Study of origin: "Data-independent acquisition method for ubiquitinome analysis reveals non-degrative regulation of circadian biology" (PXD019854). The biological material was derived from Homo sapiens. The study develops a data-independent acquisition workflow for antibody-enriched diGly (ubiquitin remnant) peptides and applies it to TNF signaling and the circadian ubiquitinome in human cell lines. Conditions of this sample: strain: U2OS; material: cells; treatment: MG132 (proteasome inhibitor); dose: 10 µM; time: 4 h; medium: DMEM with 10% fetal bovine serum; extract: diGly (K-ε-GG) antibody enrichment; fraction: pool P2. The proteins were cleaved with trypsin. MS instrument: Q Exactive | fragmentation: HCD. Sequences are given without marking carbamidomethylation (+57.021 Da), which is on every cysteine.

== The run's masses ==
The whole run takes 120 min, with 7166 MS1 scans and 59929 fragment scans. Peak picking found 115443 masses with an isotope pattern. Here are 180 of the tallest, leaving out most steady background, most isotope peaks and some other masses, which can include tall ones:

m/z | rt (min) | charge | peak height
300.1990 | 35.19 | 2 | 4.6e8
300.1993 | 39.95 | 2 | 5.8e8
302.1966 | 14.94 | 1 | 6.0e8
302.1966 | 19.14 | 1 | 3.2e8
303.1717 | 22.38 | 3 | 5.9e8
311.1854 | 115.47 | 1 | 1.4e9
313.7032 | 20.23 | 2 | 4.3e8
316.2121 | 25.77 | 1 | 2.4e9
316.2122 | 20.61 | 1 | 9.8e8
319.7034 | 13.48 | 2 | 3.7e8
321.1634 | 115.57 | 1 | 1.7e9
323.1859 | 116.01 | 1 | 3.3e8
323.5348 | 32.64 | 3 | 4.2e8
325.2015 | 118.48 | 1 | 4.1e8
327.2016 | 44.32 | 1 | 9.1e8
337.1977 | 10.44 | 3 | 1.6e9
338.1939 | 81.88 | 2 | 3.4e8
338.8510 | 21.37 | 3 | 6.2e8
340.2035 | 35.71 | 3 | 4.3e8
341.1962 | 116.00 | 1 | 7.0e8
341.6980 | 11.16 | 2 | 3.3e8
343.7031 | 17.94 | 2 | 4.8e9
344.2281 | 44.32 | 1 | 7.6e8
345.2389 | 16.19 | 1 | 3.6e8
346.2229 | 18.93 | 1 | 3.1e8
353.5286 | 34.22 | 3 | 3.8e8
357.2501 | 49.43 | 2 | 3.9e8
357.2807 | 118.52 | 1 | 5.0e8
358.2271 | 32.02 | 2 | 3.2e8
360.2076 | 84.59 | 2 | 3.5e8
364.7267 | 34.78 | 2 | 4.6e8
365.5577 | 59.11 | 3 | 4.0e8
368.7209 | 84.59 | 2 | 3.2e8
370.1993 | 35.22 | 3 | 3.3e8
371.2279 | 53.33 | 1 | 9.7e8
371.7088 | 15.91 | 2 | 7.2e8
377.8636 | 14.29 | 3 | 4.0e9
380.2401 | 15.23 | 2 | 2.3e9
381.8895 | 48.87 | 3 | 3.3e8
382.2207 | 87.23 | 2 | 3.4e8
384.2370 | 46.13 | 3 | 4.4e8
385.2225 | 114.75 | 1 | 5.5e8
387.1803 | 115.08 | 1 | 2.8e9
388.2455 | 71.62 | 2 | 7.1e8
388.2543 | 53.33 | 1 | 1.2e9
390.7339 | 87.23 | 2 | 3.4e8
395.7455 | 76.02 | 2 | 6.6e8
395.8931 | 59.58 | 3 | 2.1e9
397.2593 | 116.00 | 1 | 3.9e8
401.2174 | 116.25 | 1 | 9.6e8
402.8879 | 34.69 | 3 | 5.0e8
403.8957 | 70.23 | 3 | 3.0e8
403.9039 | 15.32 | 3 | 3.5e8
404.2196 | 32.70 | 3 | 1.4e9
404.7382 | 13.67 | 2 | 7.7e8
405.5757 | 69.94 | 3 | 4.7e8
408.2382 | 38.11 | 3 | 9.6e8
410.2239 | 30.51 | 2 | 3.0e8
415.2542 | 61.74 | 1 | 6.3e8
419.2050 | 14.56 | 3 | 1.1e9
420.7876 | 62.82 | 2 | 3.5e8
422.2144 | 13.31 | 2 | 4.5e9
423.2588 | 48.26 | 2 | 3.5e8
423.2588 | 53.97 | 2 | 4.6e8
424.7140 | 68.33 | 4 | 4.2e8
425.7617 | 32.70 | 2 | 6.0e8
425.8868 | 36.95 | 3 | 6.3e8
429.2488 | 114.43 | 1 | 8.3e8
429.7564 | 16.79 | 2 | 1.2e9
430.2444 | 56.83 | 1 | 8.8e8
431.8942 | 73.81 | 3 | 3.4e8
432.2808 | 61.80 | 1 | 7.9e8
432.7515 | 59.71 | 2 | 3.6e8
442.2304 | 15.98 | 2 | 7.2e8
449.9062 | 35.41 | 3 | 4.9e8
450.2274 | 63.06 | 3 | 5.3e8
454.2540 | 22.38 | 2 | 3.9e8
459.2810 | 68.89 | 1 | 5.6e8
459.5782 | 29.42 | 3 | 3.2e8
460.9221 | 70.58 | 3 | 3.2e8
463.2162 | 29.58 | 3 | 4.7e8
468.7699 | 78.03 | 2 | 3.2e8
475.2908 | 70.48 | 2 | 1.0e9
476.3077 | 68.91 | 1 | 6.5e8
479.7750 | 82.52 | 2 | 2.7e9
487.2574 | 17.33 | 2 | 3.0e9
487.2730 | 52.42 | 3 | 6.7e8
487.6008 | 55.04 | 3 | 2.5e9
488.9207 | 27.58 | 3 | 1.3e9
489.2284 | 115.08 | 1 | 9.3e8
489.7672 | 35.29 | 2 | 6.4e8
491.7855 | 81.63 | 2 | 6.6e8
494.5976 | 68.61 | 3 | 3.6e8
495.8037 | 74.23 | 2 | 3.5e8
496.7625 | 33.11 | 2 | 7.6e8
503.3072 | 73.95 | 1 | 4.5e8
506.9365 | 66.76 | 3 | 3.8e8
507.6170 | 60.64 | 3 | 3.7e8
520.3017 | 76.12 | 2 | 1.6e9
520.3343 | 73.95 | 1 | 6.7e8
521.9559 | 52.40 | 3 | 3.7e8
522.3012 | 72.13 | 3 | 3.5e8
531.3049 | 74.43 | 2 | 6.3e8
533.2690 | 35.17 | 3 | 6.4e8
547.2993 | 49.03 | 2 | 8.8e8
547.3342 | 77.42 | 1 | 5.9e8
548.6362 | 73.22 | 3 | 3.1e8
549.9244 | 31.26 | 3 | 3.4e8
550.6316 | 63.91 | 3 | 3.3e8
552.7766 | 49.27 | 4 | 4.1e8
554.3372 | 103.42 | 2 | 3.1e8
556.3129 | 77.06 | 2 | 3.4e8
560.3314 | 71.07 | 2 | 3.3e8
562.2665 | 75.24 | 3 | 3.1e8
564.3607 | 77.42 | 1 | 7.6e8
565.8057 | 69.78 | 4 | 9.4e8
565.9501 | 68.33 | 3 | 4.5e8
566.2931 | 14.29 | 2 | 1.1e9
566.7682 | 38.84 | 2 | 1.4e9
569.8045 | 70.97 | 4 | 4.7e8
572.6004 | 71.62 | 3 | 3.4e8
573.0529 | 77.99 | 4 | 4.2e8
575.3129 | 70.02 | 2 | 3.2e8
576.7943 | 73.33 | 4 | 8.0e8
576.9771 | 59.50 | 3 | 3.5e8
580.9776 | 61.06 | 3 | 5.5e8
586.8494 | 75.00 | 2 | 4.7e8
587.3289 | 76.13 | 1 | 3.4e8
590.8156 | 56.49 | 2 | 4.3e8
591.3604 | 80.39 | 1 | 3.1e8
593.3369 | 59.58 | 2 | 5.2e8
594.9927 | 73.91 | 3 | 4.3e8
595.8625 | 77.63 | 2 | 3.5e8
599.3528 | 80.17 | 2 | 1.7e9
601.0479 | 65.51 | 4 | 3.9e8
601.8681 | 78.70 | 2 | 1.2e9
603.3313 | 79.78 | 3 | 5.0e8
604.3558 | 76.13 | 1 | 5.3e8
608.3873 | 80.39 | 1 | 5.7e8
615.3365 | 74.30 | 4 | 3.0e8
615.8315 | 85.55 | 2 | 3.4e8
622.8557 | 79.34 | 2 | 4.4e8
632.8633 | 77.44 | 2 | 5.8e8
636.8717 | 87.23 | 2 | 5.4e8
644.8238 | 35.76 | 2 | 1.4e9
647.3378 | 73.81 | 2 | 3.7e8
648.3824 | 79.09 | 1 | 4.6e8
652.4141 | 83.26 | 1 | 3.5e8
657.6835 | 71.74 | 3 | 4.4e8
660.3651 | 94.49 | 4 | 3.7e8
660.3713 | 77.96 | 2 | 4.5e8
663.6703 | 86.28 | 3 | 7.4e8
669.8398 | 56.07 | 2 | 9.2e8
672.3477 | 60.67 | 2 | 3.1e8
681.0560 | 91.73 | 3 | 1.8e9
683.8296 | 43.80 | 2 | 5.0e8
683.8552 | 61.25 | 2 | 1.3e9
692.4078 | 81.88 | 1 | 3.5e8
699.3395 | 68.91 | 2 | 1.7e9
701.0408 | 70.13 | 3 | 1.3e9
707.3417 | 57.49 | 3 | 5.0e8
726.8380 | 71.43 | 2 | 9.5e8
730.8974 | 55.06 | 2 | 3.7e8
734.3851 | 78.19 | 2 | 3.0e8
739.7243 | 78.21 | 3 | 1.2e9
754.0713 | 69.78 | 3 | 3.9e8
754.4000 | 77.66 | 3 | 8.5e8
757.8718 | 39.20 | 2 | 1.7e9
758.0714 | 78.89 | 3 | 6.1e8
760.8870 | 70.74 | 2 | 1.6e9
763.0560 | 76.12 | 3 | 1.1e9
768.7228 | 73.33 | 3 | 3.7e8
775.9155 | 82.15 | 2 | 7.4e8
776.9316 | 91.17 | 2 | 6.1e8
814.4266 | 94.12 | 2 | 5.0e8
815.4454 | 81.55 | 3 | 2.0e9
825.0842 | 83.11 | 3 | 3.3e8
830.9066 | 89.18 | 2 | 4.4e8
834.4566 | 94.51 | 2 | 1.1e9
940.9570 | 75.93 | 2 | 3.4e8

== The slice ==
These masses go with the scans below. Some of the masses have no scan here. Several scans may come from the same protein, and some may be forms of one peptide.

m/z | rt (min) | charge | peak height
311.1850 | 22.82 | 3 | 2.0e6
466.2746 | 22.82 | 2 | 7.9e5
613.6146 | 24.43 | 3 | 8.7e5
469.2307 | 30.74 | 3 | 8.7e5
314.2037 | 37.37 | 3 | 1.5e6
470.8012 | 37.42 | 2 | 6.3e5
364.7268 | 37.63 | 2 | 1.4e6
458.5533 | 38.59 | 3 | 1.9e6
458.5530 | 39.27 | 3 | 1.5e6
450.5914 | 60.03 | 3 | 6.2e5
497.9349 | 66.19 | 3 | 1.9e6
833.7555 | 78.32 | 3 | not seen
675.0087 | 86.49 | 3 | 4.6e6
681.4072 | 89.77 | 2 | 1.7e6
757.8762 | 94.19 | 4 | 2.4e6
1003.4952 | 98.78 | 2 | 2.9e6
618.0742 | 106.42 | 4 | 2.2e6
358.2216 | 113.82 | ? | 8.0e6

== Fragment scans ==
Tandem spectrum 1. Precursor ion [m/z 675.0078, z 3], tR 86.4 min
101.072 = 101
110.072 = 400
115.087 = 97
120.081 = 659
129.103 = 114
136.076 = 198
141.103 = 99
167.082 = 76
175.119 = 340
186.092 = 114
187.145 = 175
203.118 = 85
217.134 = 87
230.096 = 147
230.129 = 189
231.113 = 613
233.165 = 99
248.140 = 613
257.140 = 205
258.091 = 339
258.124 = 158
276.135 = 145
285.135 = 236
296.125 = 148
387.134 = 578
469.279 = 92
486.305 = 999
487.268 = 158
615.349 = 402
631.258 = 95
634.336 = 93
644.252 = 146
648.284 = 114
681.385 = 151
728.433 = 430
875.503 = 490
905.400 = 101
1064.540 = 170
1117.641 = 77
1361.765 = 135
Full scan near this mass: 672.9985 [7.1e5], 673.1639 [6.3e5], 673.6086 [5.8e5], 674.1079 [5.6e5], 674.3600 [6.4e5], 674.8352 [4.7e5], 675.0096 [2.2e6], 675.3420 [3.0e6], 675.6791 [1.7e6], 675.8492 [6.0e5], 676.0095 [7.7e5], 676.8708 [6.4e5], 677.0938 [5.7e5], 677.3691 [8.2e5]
Fragment annotation:
101.072	a1
120.081	imm F
175.119	y1
230.096	int PC-CO
248.140	a2
258.091	int PC
258.124	b2-H2O
276.135	b2
387.134	int PCE
469.279	y4-NH3
486.305	y4
487.268	int PFK[GG]
615.349	y5
631.258	int PCEPF
634.336	int PFK[GG]F
644.252	b5-H2O
681.385	y10²⁺
728.433	y6
875.503	y7
1117.641	y8
1361.765	y10
Ranked matches:
#1 QFPCEPFK[GG]FLEPTLR | 99%

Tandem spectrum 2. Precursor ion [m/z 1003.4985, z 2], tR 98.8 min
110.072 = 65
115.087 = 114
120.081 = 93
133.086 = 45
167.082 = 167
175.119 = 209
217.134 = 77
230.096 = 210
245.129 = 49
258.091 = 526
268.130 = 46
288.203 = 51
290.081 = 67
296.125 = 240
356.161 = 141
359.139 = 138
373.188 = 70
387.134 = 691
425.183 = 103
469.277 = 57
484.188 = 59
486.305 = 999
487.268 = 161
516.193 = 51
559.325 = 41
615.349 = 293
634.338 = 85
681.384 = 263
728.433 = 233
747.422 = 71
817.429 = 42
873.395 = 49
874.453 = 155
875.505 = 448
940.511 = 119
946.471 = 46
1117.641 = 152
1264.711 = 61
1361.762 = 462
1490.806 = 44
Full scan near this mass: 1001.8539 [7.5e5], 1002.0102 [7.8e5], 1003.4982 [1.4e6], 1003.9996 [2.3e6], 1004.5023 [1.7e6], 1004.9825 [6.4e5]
Against scan 1, the neutral mass is about 17.02 Da lighter. Shared peaks include scan 1's y1, y4, y5, y6, y7, y8, y10 and y10²⁺.
Fragment annotation:
120.081	imm F
175.119	y1
217.134	int FP-CO
230.096	int PC-CO
245.129	int FP
258.091	int PC
288.203	y2
290.081	int CE
356.161	b3
387.134	int PCE
469.277	y4-NH3
484.188	int PCEP
486.305	y4
487.268	int PFK[GG]
516.193	b4
559.325	y8²⁺
615.349	y5
634.338	int PFK[GG]F
681.384	y10²⁺
728.433	y6
747.422	int PFK[GG]FL
873.395	int PCEPFK[GG]
874.453	y13²⁺
875.505	y7
1117.641	y8
1264.711	y9
1361.762	y10
1490.806	y11
Ranked matches:
#1 [Gln->pyro-Glu]-QFPCEPFK[GG]FLEPTLR | 99%

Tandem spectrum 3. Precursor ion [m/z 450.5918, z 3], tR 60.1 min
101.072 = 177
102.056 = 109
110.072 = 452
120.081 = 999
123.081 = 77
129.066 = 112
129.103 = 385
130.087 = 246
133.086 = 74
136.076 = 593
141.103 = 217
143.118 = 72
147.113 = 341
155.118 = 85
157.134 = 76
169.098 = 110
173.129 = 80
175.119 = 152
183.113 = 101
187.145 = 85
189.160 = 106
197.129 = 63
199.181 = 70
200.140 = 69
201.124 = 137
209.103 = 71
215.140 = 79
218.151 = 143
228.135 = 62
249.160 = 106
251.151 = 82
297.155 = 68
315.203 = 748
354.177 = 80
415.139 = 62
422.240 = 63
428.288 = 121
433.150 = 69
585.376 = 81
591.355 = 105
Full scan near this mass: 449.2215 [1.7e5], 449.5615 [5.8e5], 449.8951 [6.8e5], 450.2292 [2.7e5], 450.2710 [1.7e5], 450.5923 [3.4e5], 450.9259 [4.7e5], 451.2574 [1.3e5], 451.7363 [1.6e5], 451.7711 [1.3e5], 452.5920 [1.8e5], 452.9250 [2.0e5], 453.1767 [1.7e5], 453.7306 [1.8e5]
Fragment annotation:
101.072	a1
120.081	imm F
129.103	y1-H2O
130.087	y1-NH3
136.076	imm Y
141.103	int PA-CO
147.113	y1
169.098	int PA
200.140	y2-H2O
201.124	y2-NH3
218.151	y2
315.203	y3
354.177	b2-NH3
428.288	y4
591.355	y5
Ranked matches:
#1 QK[GG]QLFYLPAK | 99%

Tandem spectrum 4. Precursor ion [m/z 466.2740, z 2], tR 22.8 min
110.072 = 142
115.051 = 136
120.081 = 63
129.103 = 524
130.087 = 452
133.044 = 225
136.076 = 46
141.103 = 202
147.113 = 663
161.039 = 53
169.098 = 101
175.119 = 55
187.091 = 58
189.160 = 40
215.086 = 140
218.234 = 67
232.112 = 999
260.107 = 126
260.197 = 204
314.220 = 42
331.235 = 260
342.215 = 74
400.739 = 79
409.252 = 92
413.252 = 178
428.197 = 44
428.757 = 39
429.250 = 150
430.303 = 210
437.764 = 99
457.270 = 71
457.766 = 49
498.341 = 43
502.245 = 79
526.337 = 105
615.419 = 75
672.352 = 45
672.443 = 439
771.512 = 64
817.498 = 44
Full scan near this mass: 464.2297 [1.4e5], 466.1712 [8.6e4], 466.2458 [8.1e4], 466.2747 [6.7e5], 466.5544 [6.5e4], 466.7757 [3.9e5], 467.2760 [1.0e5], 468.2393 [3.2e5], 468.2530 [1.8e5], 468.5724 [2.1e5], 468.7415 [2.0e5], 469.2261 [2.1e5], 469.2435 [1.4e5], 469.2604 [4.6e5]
Fragment annotation:
129.103	y1-H2O
130.087	y1-NH3
133.044	a1
147.113	y1
232.112	a2
260.107	b2
260.197	y2
314.220	int VK[GG]-CO
331.235	y3
342.215	int VK[GG]
413.252	int K[GG]VA
430.303	y4
457.270	p-H2O²⁺
457.766	p-NH3²⁺
502.245	b3
526.337	int K[GG]VAI
672.352	b5
672.443	y5
771.512	y6
Ranked matches:
#1 CVK[GG]VAIK | 99%

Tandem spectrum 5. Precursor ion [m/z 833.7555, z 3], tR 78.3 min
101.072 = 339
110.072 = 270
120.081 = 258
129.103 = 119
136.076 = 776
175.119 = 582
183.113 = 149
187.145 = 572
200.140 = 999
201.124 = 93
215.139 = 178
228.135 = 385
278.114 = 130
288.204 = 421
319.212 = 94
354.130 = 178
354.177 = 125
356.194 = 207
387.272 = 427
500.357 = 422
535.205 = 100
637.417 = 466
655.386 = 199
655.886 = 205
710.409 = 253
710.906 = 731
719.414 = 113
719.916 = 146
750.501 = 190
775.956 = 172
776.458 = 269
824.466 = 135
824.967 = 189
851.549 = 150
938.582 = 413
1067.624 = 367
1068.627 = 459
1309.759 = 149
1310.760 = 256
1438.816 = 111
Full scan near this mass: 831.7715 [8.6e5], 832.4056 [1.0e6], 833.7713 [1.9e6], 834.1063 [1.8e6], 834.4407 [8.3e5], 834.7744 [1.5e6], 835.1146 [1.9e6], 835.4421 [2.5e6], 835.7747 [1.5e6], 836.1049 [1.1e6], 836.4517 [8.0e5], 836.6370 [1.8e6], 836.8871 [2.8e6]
Fragment annotation: no ion series assigned
Ranked matches: unassigned

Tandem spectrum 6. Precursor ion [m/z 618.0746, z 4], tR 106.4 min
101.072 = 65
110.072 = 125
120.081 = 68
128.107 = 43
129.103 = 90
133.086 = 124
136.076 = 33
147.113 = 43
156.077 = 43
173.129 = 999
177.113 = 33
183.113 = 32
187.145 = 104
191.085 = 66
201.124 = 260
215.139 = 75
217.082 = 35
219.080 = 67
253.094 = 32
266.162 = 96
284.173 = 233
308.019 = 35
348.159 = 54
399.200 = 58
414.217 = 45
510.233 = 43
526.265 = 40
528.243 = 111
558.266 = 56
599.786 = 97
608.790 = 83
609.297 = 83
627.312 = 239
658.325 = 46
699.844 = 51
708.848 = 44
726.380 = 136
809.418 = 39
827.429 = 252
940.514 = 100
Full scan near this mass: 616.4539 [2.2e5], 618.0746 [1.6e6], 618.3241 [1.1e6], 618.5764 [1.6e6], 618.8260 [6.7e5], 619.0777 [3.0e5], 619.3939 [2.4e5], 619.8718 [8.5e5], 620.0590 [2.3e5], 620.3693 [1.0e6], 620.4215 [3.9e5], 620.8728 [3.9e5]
Fragment annotation:
110.072	imm H
129.103	y1-H2O
147.113	y1
173.129	a2
183.113	b2-H2O
187.145	int TI-CO
191.085	int M[Oxidation]A-CO
201.124	b2
215.139	int TI
217.082	int DT
219.080	int M[Oxidation]A
253.094	int DH
266.162	y2-H2O
284.173	y2
348.159	b3
399.200	y3
414.217	y7²⁺
510.233	y4-H2O
528.243	y4
609.297	y5-H2O
627.312	y5
658.325	b12²⁺
699.844	b13-H2O²⁺
708.848	b13²⁺
726.380	y6
809.418	y7-H2O
827.429	y7
940.514	y8
Ranked matches:
#1 TVM[Oxidation]AM[Oxidation]GILHTIDTILTVVEDHK | 99%

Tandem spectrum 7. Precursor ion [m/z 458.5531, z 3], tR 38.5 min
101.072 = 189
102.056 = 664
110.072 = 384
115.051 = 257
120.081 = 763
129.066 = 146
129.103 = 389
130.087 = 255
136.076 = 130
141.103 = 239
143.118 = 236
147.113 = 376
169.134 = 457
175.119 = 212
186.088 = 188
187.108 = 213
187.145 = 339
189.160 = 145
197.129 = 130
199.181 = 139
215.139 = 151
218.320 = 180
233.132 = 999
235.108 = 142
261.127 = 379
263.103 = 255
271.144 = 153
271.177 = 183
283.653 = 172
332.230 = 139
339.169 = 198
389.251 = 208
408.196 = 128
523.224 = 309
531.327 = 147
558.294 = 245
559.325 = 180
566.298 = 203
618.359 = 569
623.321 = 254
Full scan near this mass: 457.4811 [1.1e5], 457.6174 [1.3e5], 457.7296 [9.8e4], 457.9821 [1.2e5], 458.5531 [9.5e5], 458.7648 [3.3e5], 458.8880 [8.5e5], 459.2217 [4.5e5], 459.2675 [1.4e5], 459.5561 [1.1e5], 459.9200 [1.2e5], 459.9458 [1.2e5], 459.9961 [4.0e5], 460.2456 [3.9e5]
Fragment annotation:
102.056	imm E
120.081	imm F
129.103	y1-H2O
130.087	y1-NH3
147.113	y1
197.129	b2-CH4SO
233.132	a2
261.127	b2
389.251	y2
408.196	b3
523.224	b4
558.294	b5-CH4SO
559.325	y4-CH4SO
623.321	y4
Ranked matches:
#1 M[Oxidation]IFDVESM[Oxidation]K[GG]K | 99%

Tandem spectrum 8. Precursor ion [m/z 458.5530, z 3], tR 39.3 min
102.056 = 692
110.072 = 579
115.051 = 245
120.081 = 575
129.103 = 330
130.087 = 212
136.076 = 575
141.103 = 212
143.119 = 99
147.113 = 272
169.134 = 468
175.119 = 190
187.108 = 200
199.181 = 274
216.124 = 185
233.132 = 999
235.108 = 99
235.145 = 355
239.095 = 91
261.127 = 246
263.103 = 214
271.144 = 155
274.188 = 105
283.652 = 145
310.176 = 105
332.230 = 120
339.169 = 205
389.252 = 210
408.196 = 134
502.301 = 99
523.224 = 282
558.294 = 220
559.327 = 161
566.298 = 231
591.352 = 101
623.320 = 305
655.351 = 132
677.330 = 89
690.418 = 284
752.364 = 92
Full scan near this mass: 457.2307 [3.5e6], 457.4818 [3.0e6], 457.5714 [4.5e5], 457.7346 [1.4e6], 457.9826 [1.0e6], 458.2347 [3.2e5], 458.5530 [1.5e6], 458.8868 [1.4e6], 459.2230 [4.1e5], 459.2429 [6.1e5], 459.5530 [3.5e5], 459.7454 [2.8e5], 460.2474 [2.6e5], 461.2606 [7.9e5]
The same precursor as scan 7. The peaks in common include scan 7's b2, b3, b4, y1, y2 and y4.
Fragment annotation:
102.056	imm E
120.081	imm F
129.103	y1-H2O
130.087	y1-NH3
147.113	y1
233.132	a2
261.127	b2
389.252	y2
408.196	b3
523.224	b4
558.294	b5-CH4SO
623.320	y4
752.364	y5
Ranked matches:
#1 M[Oxidation]IFDVESM[Oxidation]K[GG]K | 99%

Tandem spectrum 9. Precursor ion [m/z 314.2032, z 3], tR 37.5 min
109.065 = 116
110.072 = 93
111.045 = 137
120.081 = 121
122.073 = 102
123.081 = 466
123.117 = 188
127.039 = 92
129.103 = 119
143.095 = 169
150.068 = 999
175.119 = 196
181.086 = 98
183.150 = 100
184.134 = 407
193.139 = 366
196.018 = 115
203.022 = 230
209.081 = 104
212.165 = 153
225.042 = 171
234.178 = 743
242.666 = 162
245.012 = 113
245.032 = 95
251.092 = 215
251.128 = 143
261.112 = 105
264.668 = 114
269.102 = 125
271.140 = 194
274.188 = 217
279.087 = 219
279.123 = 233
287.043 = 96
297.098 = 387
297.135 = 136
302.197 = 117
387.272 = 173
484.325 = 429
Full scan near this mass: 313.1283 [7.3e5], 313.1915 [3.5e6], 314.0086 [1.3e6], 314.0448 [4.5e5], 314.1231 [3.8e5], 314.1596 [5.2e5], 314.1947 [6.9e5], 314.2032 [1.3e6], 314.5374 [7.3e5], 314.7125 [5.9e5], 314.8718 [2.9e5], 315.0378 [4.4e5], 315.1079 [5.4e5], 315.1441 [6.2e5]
Fragment annotation:
175.119	y1
242.666	y4²⁺
274.188	y2
387.272	y3
484.325	y4
Ranked matches:
#1 K[GG]TLPIVR | 90%

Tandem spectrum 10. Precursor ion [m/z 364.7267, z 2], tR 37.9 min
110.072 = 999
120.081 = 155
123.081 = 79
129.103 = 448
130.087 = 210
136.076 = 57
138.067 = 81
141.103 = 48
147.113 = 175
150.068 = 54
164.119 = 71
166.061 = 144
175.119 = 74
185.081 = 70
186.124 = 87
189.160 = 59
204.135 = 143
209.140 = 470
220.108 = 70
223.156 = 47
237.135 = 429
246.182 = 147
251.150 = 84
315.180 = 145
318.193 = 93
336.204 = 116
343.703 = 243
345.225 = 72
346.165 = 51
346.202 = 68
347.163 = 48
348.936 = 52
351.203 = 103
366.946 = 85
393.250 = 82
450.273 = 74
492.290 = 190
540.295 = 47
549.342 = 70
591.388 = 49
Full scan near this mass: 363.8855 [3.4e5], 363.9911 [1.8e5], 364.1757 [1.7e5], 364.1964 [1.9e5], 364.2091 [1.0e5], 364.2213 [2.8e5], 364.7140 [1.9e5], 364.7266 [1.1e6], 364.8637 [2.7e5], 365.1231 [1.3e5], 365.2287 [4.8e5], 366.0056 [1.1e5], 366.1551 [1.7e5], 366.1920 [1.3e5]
Fragment annotation: no ion series assigned
Ranked matches: none found

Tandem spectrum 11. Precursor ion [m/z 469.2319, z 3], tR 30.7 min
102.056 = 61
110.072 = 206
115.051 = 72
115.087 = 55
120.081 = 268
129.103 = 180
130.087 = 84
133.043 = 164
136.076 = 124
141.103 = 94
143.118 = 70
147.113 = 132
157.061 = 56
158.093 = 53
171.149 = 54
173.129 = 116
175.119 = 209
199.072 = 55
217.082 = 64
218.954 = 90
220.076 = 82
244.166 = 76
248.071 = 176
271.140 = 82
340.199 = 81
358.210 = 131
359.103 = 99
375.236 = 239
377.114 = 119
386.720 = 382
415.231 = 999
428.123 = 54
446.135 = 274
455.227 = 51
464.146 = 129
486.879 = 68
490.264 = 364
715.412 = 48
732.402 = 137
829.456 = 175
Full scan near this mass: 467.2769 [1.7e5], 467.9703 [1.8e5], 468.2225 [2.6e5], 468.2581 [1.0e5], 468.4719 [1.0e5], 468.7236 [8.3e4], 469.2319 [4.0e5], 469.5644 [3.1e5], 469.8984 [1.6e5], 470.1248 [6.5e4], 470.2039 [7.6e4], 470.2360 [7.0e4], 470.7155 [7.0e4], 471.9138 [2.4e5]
Fragment annotation:
102.056	imm E
133.043	a1
158.093	y1-NH3
175.119	y1
199.072	int SE-H2O
217.082	int SE
220.076	a2
248.071	b2
340.199	int PK[GG]
358.210	y3-NH3
359.103	b3-H2O
375.236	y3
377.114	b3
415.231	y6²⁺
446.135	b4-H2O
455.227	int PK[GG]D
464.146	b4
490.264	y4
732.402	y5
829.456	y6
Ranked matches:
#1 CSESIPK[GG]DSLR | 99%

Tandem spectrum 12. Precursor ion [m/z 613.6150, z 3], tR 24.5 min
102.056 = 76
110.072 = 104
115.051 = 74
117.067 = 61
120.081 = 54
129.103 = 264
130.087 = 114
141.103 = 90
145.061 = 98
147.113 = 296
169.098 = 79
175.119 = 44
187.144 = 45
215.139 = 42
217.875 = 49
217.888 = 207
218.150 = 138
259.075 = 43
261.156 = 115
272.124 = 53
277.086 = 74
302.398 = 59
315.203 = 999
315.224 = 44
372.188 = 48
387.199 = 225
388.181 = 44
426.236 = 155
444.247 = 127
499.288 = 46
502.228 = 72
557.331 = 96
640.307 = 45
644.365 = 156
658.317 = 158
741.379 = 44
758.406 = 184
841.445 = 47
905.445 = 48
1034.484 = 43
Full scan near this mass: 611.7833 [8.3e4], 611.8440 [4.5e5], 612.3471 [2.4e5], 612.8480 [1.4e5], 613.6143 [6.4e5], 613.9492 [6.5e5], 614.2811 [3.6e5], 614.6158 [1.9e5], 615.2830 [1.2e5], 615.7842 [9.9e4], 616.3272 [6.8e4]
Fragment annotation:
102.056	imm E
117.067	a2
129.103	y1-H2O
130.087	y1-NH3
141.103	int PA-CO
145.061	b2
147.113	y1
169.098	int PA
218.150	y2
259.075	int M[Oxidation]E-H2O
272.124	int DGV
277.086	int M[Oxidation]E
315.203	y3
387.199	b3
426.236	y4-H2O
444.247	y4
502.228	b4
557.331	y5
640.307	b6-H2O
644.365	y6
658.317	b6
741.379	y7-NH3
758.406	y7
841.445	y8-CH4SO
905.445	y8
1034.484	y9
Ranked matches:
#1 SGK[GG]DGVM[Oxidation]EM[Oxidation]NSIEPAK | 99%

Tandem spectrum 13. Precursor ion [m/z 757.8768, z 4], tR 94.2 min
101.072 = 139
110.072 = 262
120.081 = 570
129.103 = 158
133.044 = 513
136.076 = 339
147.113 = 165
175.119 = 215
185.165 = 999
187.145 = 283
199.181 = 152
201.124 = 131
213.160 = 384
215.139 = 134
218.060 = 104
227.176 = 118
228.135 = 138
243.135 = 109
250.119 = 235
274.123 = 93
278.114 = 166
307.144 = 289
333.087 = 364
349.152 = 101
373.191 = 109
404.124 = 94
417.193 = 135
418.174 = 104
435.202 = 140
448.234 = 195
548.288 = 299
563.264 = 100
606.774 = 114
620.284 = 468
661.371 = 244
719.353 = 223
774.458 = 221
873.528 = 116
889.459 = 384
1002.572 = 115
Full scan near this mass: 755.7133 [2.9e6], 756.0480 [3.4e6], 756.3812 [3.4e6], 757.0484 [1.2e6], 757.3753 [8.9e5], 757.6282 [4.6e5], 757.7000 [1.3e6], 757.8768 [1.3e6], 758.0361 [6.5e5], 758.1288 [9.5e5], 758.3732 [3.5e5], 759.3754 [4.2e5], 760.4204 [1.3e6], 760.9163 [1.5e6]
Fragment annotation:
101.072	imm Q
110.072	imm H
129.103	y1-H2O
133.044	imm C(cam)
147.113	y1
185.165	a2
213.160	b2
307.144	y2
333.087	int CGD
373.191	b3
404.124	int CGDA
417.193	y3-H2O
418.174	y3-NH3
435.202	y3
548.288	y4
661.371	y5
774.458	y6
873.528	y7
1002.572	y8
Ranked matches:
#1 VLCGDAGEDAECHAAK[GG]LLEVIILQCK with an M+2 precursor | 90%

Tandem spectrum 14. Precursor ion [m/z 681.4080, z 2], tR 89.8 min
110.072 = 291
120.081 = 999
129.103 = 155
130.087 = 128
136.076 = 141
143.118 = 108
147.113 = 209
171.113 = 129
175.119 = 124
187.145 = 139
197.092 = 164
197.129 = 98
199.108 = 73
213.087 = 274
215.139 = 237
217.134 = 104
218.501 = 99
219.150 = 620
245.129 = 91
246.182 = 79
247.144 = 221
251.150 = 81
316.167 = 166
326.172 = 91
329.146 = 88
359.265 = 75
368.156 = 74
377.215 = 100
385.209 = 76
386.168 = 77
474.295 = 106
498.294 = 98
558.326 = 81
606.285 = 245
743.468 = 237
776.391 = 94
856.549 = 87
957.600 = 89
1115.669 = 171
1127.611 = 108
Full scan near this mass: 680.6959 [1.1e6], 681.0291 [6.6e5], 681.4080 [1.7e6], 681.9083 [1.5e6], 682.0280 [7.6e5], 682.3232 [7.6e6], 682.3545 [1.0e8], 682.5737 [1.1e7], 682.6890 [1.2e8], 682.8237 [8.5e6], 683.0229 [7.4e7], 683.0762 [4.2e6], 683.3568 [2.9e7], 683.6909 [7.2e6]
Fragment annotation:
120.081	imm F
129.103	y1-H2O
130.087	y1-NH3
143.118	int LG-CO
147.113	y1
171.113	int LG
187.145	int TL-CO
197.129	int TL-H2O
215.139	int TL
219.150	a2
246.182	y2
247.144	b2
316.167	b3-H2O
359.265	y3
385.209	int GLVD
474.295	y4
743.468	y7
856.549	y8
957.600	y9
1115.669	y11
Ranked matches:
#1 VFSATLGLVDIVK | 99%

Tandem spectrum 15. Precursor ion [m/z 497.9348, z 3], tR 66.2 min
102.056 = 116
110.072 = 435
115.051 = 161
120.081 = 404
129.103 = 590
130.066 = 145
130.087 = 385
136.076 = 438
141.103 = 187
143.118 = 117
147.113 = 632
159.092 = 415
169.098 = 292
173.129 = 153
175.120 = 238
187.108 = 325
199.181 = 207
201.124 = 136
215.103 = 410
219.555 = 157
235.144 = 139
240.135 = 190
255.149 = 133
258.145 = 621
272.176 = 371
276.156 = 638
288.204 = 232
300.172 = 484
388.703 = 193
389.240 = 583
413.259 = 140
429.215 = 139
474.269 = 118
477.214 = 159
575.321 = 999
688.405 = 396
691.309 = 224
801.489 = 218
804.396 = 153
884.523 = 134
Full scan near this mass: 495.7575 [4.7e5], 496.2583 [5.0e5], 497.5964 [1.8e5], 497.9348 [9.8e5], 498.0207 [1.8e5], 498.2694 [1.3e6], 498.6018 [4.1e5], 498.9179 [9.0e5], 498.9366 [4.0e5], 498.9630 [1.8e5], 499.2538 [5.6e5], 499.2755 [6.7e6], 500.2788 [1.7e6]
Fragment annotation:
102.056	imm E
129.103	y1-H2O
130.087	y1-NH3
147.113	y1
159.092	imm W
187.108	a2
215.103	b2
258.145	y2-H2O
272.176	int IW-CO
276.156	y2
300.172	int IW
389.240	y3
429.215	int WLE
477.214	int SK[GG]M[Oxidation]
575.321	y4
688.405	y5
691.309	b5
801.489	y6
804.396	b6
884.523	y7-CH4SO
Ranked matches:
#1 VDSK[GG]M[Oxidation]IIWLEK | 99%

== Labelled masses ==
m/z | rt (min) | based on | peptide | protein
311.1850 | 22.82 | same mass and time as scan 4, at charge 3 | CVK[GG]VAIK | MORF4L1
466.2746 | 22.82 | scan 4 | CVK[GG]VAIK | MORF4L1
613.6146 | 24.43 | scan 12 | SGK[GG]DGVM[Oxidation]EM[Oxidation]NSIEPAK | SLC2A3
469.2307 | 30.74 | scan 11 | CSESIPK[GG]DSLR | PARP1
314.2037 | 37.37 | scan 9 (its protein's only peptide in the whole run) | K[GG]TLPIVR | UNC13C (rests on one peptide)
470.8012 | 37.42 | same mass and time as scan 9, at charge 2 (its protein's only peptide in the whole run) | K[GG]TLPIVR | UNC13C (rests on one peptide)
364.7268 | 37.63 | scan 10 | unknown | -
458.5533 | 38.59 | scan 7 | M[Oxidation]IFDVESM[Oxidation]K[GG]K | PARP1
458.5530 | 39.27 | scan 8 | M[Oxidation]IFDVESM[Oxidation]K[GG]K | PARP1
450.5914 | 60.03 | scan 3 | QK[GG]QLFYLPAK | MORF4L1
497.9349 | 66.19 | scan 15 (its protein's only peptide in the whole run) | VDSK[GG]M[Oxidation]IIWLEK | TMEM245 (rests on one peptide)
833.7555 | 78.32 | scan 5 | unknown | -
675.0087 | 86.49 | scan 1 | QFPCEPFK[GG]FLEPTLR | DARS1
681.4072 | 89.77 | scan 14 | VFSATLGLVDIVK | PARP1
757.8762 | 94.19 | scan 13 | VLCGDAGEDAECHAAK[GG]LLEVIILQCK with an M+2 precursor | IPO8
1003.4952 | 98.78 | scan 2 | [Gln->pyro-Glu]-QFPCEPFK[GG]FLEPTLR | DARS1
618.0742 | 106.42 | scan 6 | TVM[Oxidation]AM[Oxidation]GILHTIDTILTVVEDHK | IPO8
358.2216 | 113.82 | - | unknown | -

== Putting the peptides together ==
- Scans 3 and 4: 2 peptides of Mortality factor 4-like protein 1 (MORF4L1, Q9UBU8). These scans cover residues 30-36 and 217-226 of its 362 residues.
- Scans 6 and 13: 2 peptides of Importin-8 (IPO8, O15397). These scans cover residues 605-626 and 725-750 of its 1037 residues.
- Scans 7, 8, 11 and 14: 3 peptides of Poly [ADP-ribose] polymerase 1 (PARP1, P09874). These scans cover residues 24-34, 552-564 and 675-684 of its 1014 residues.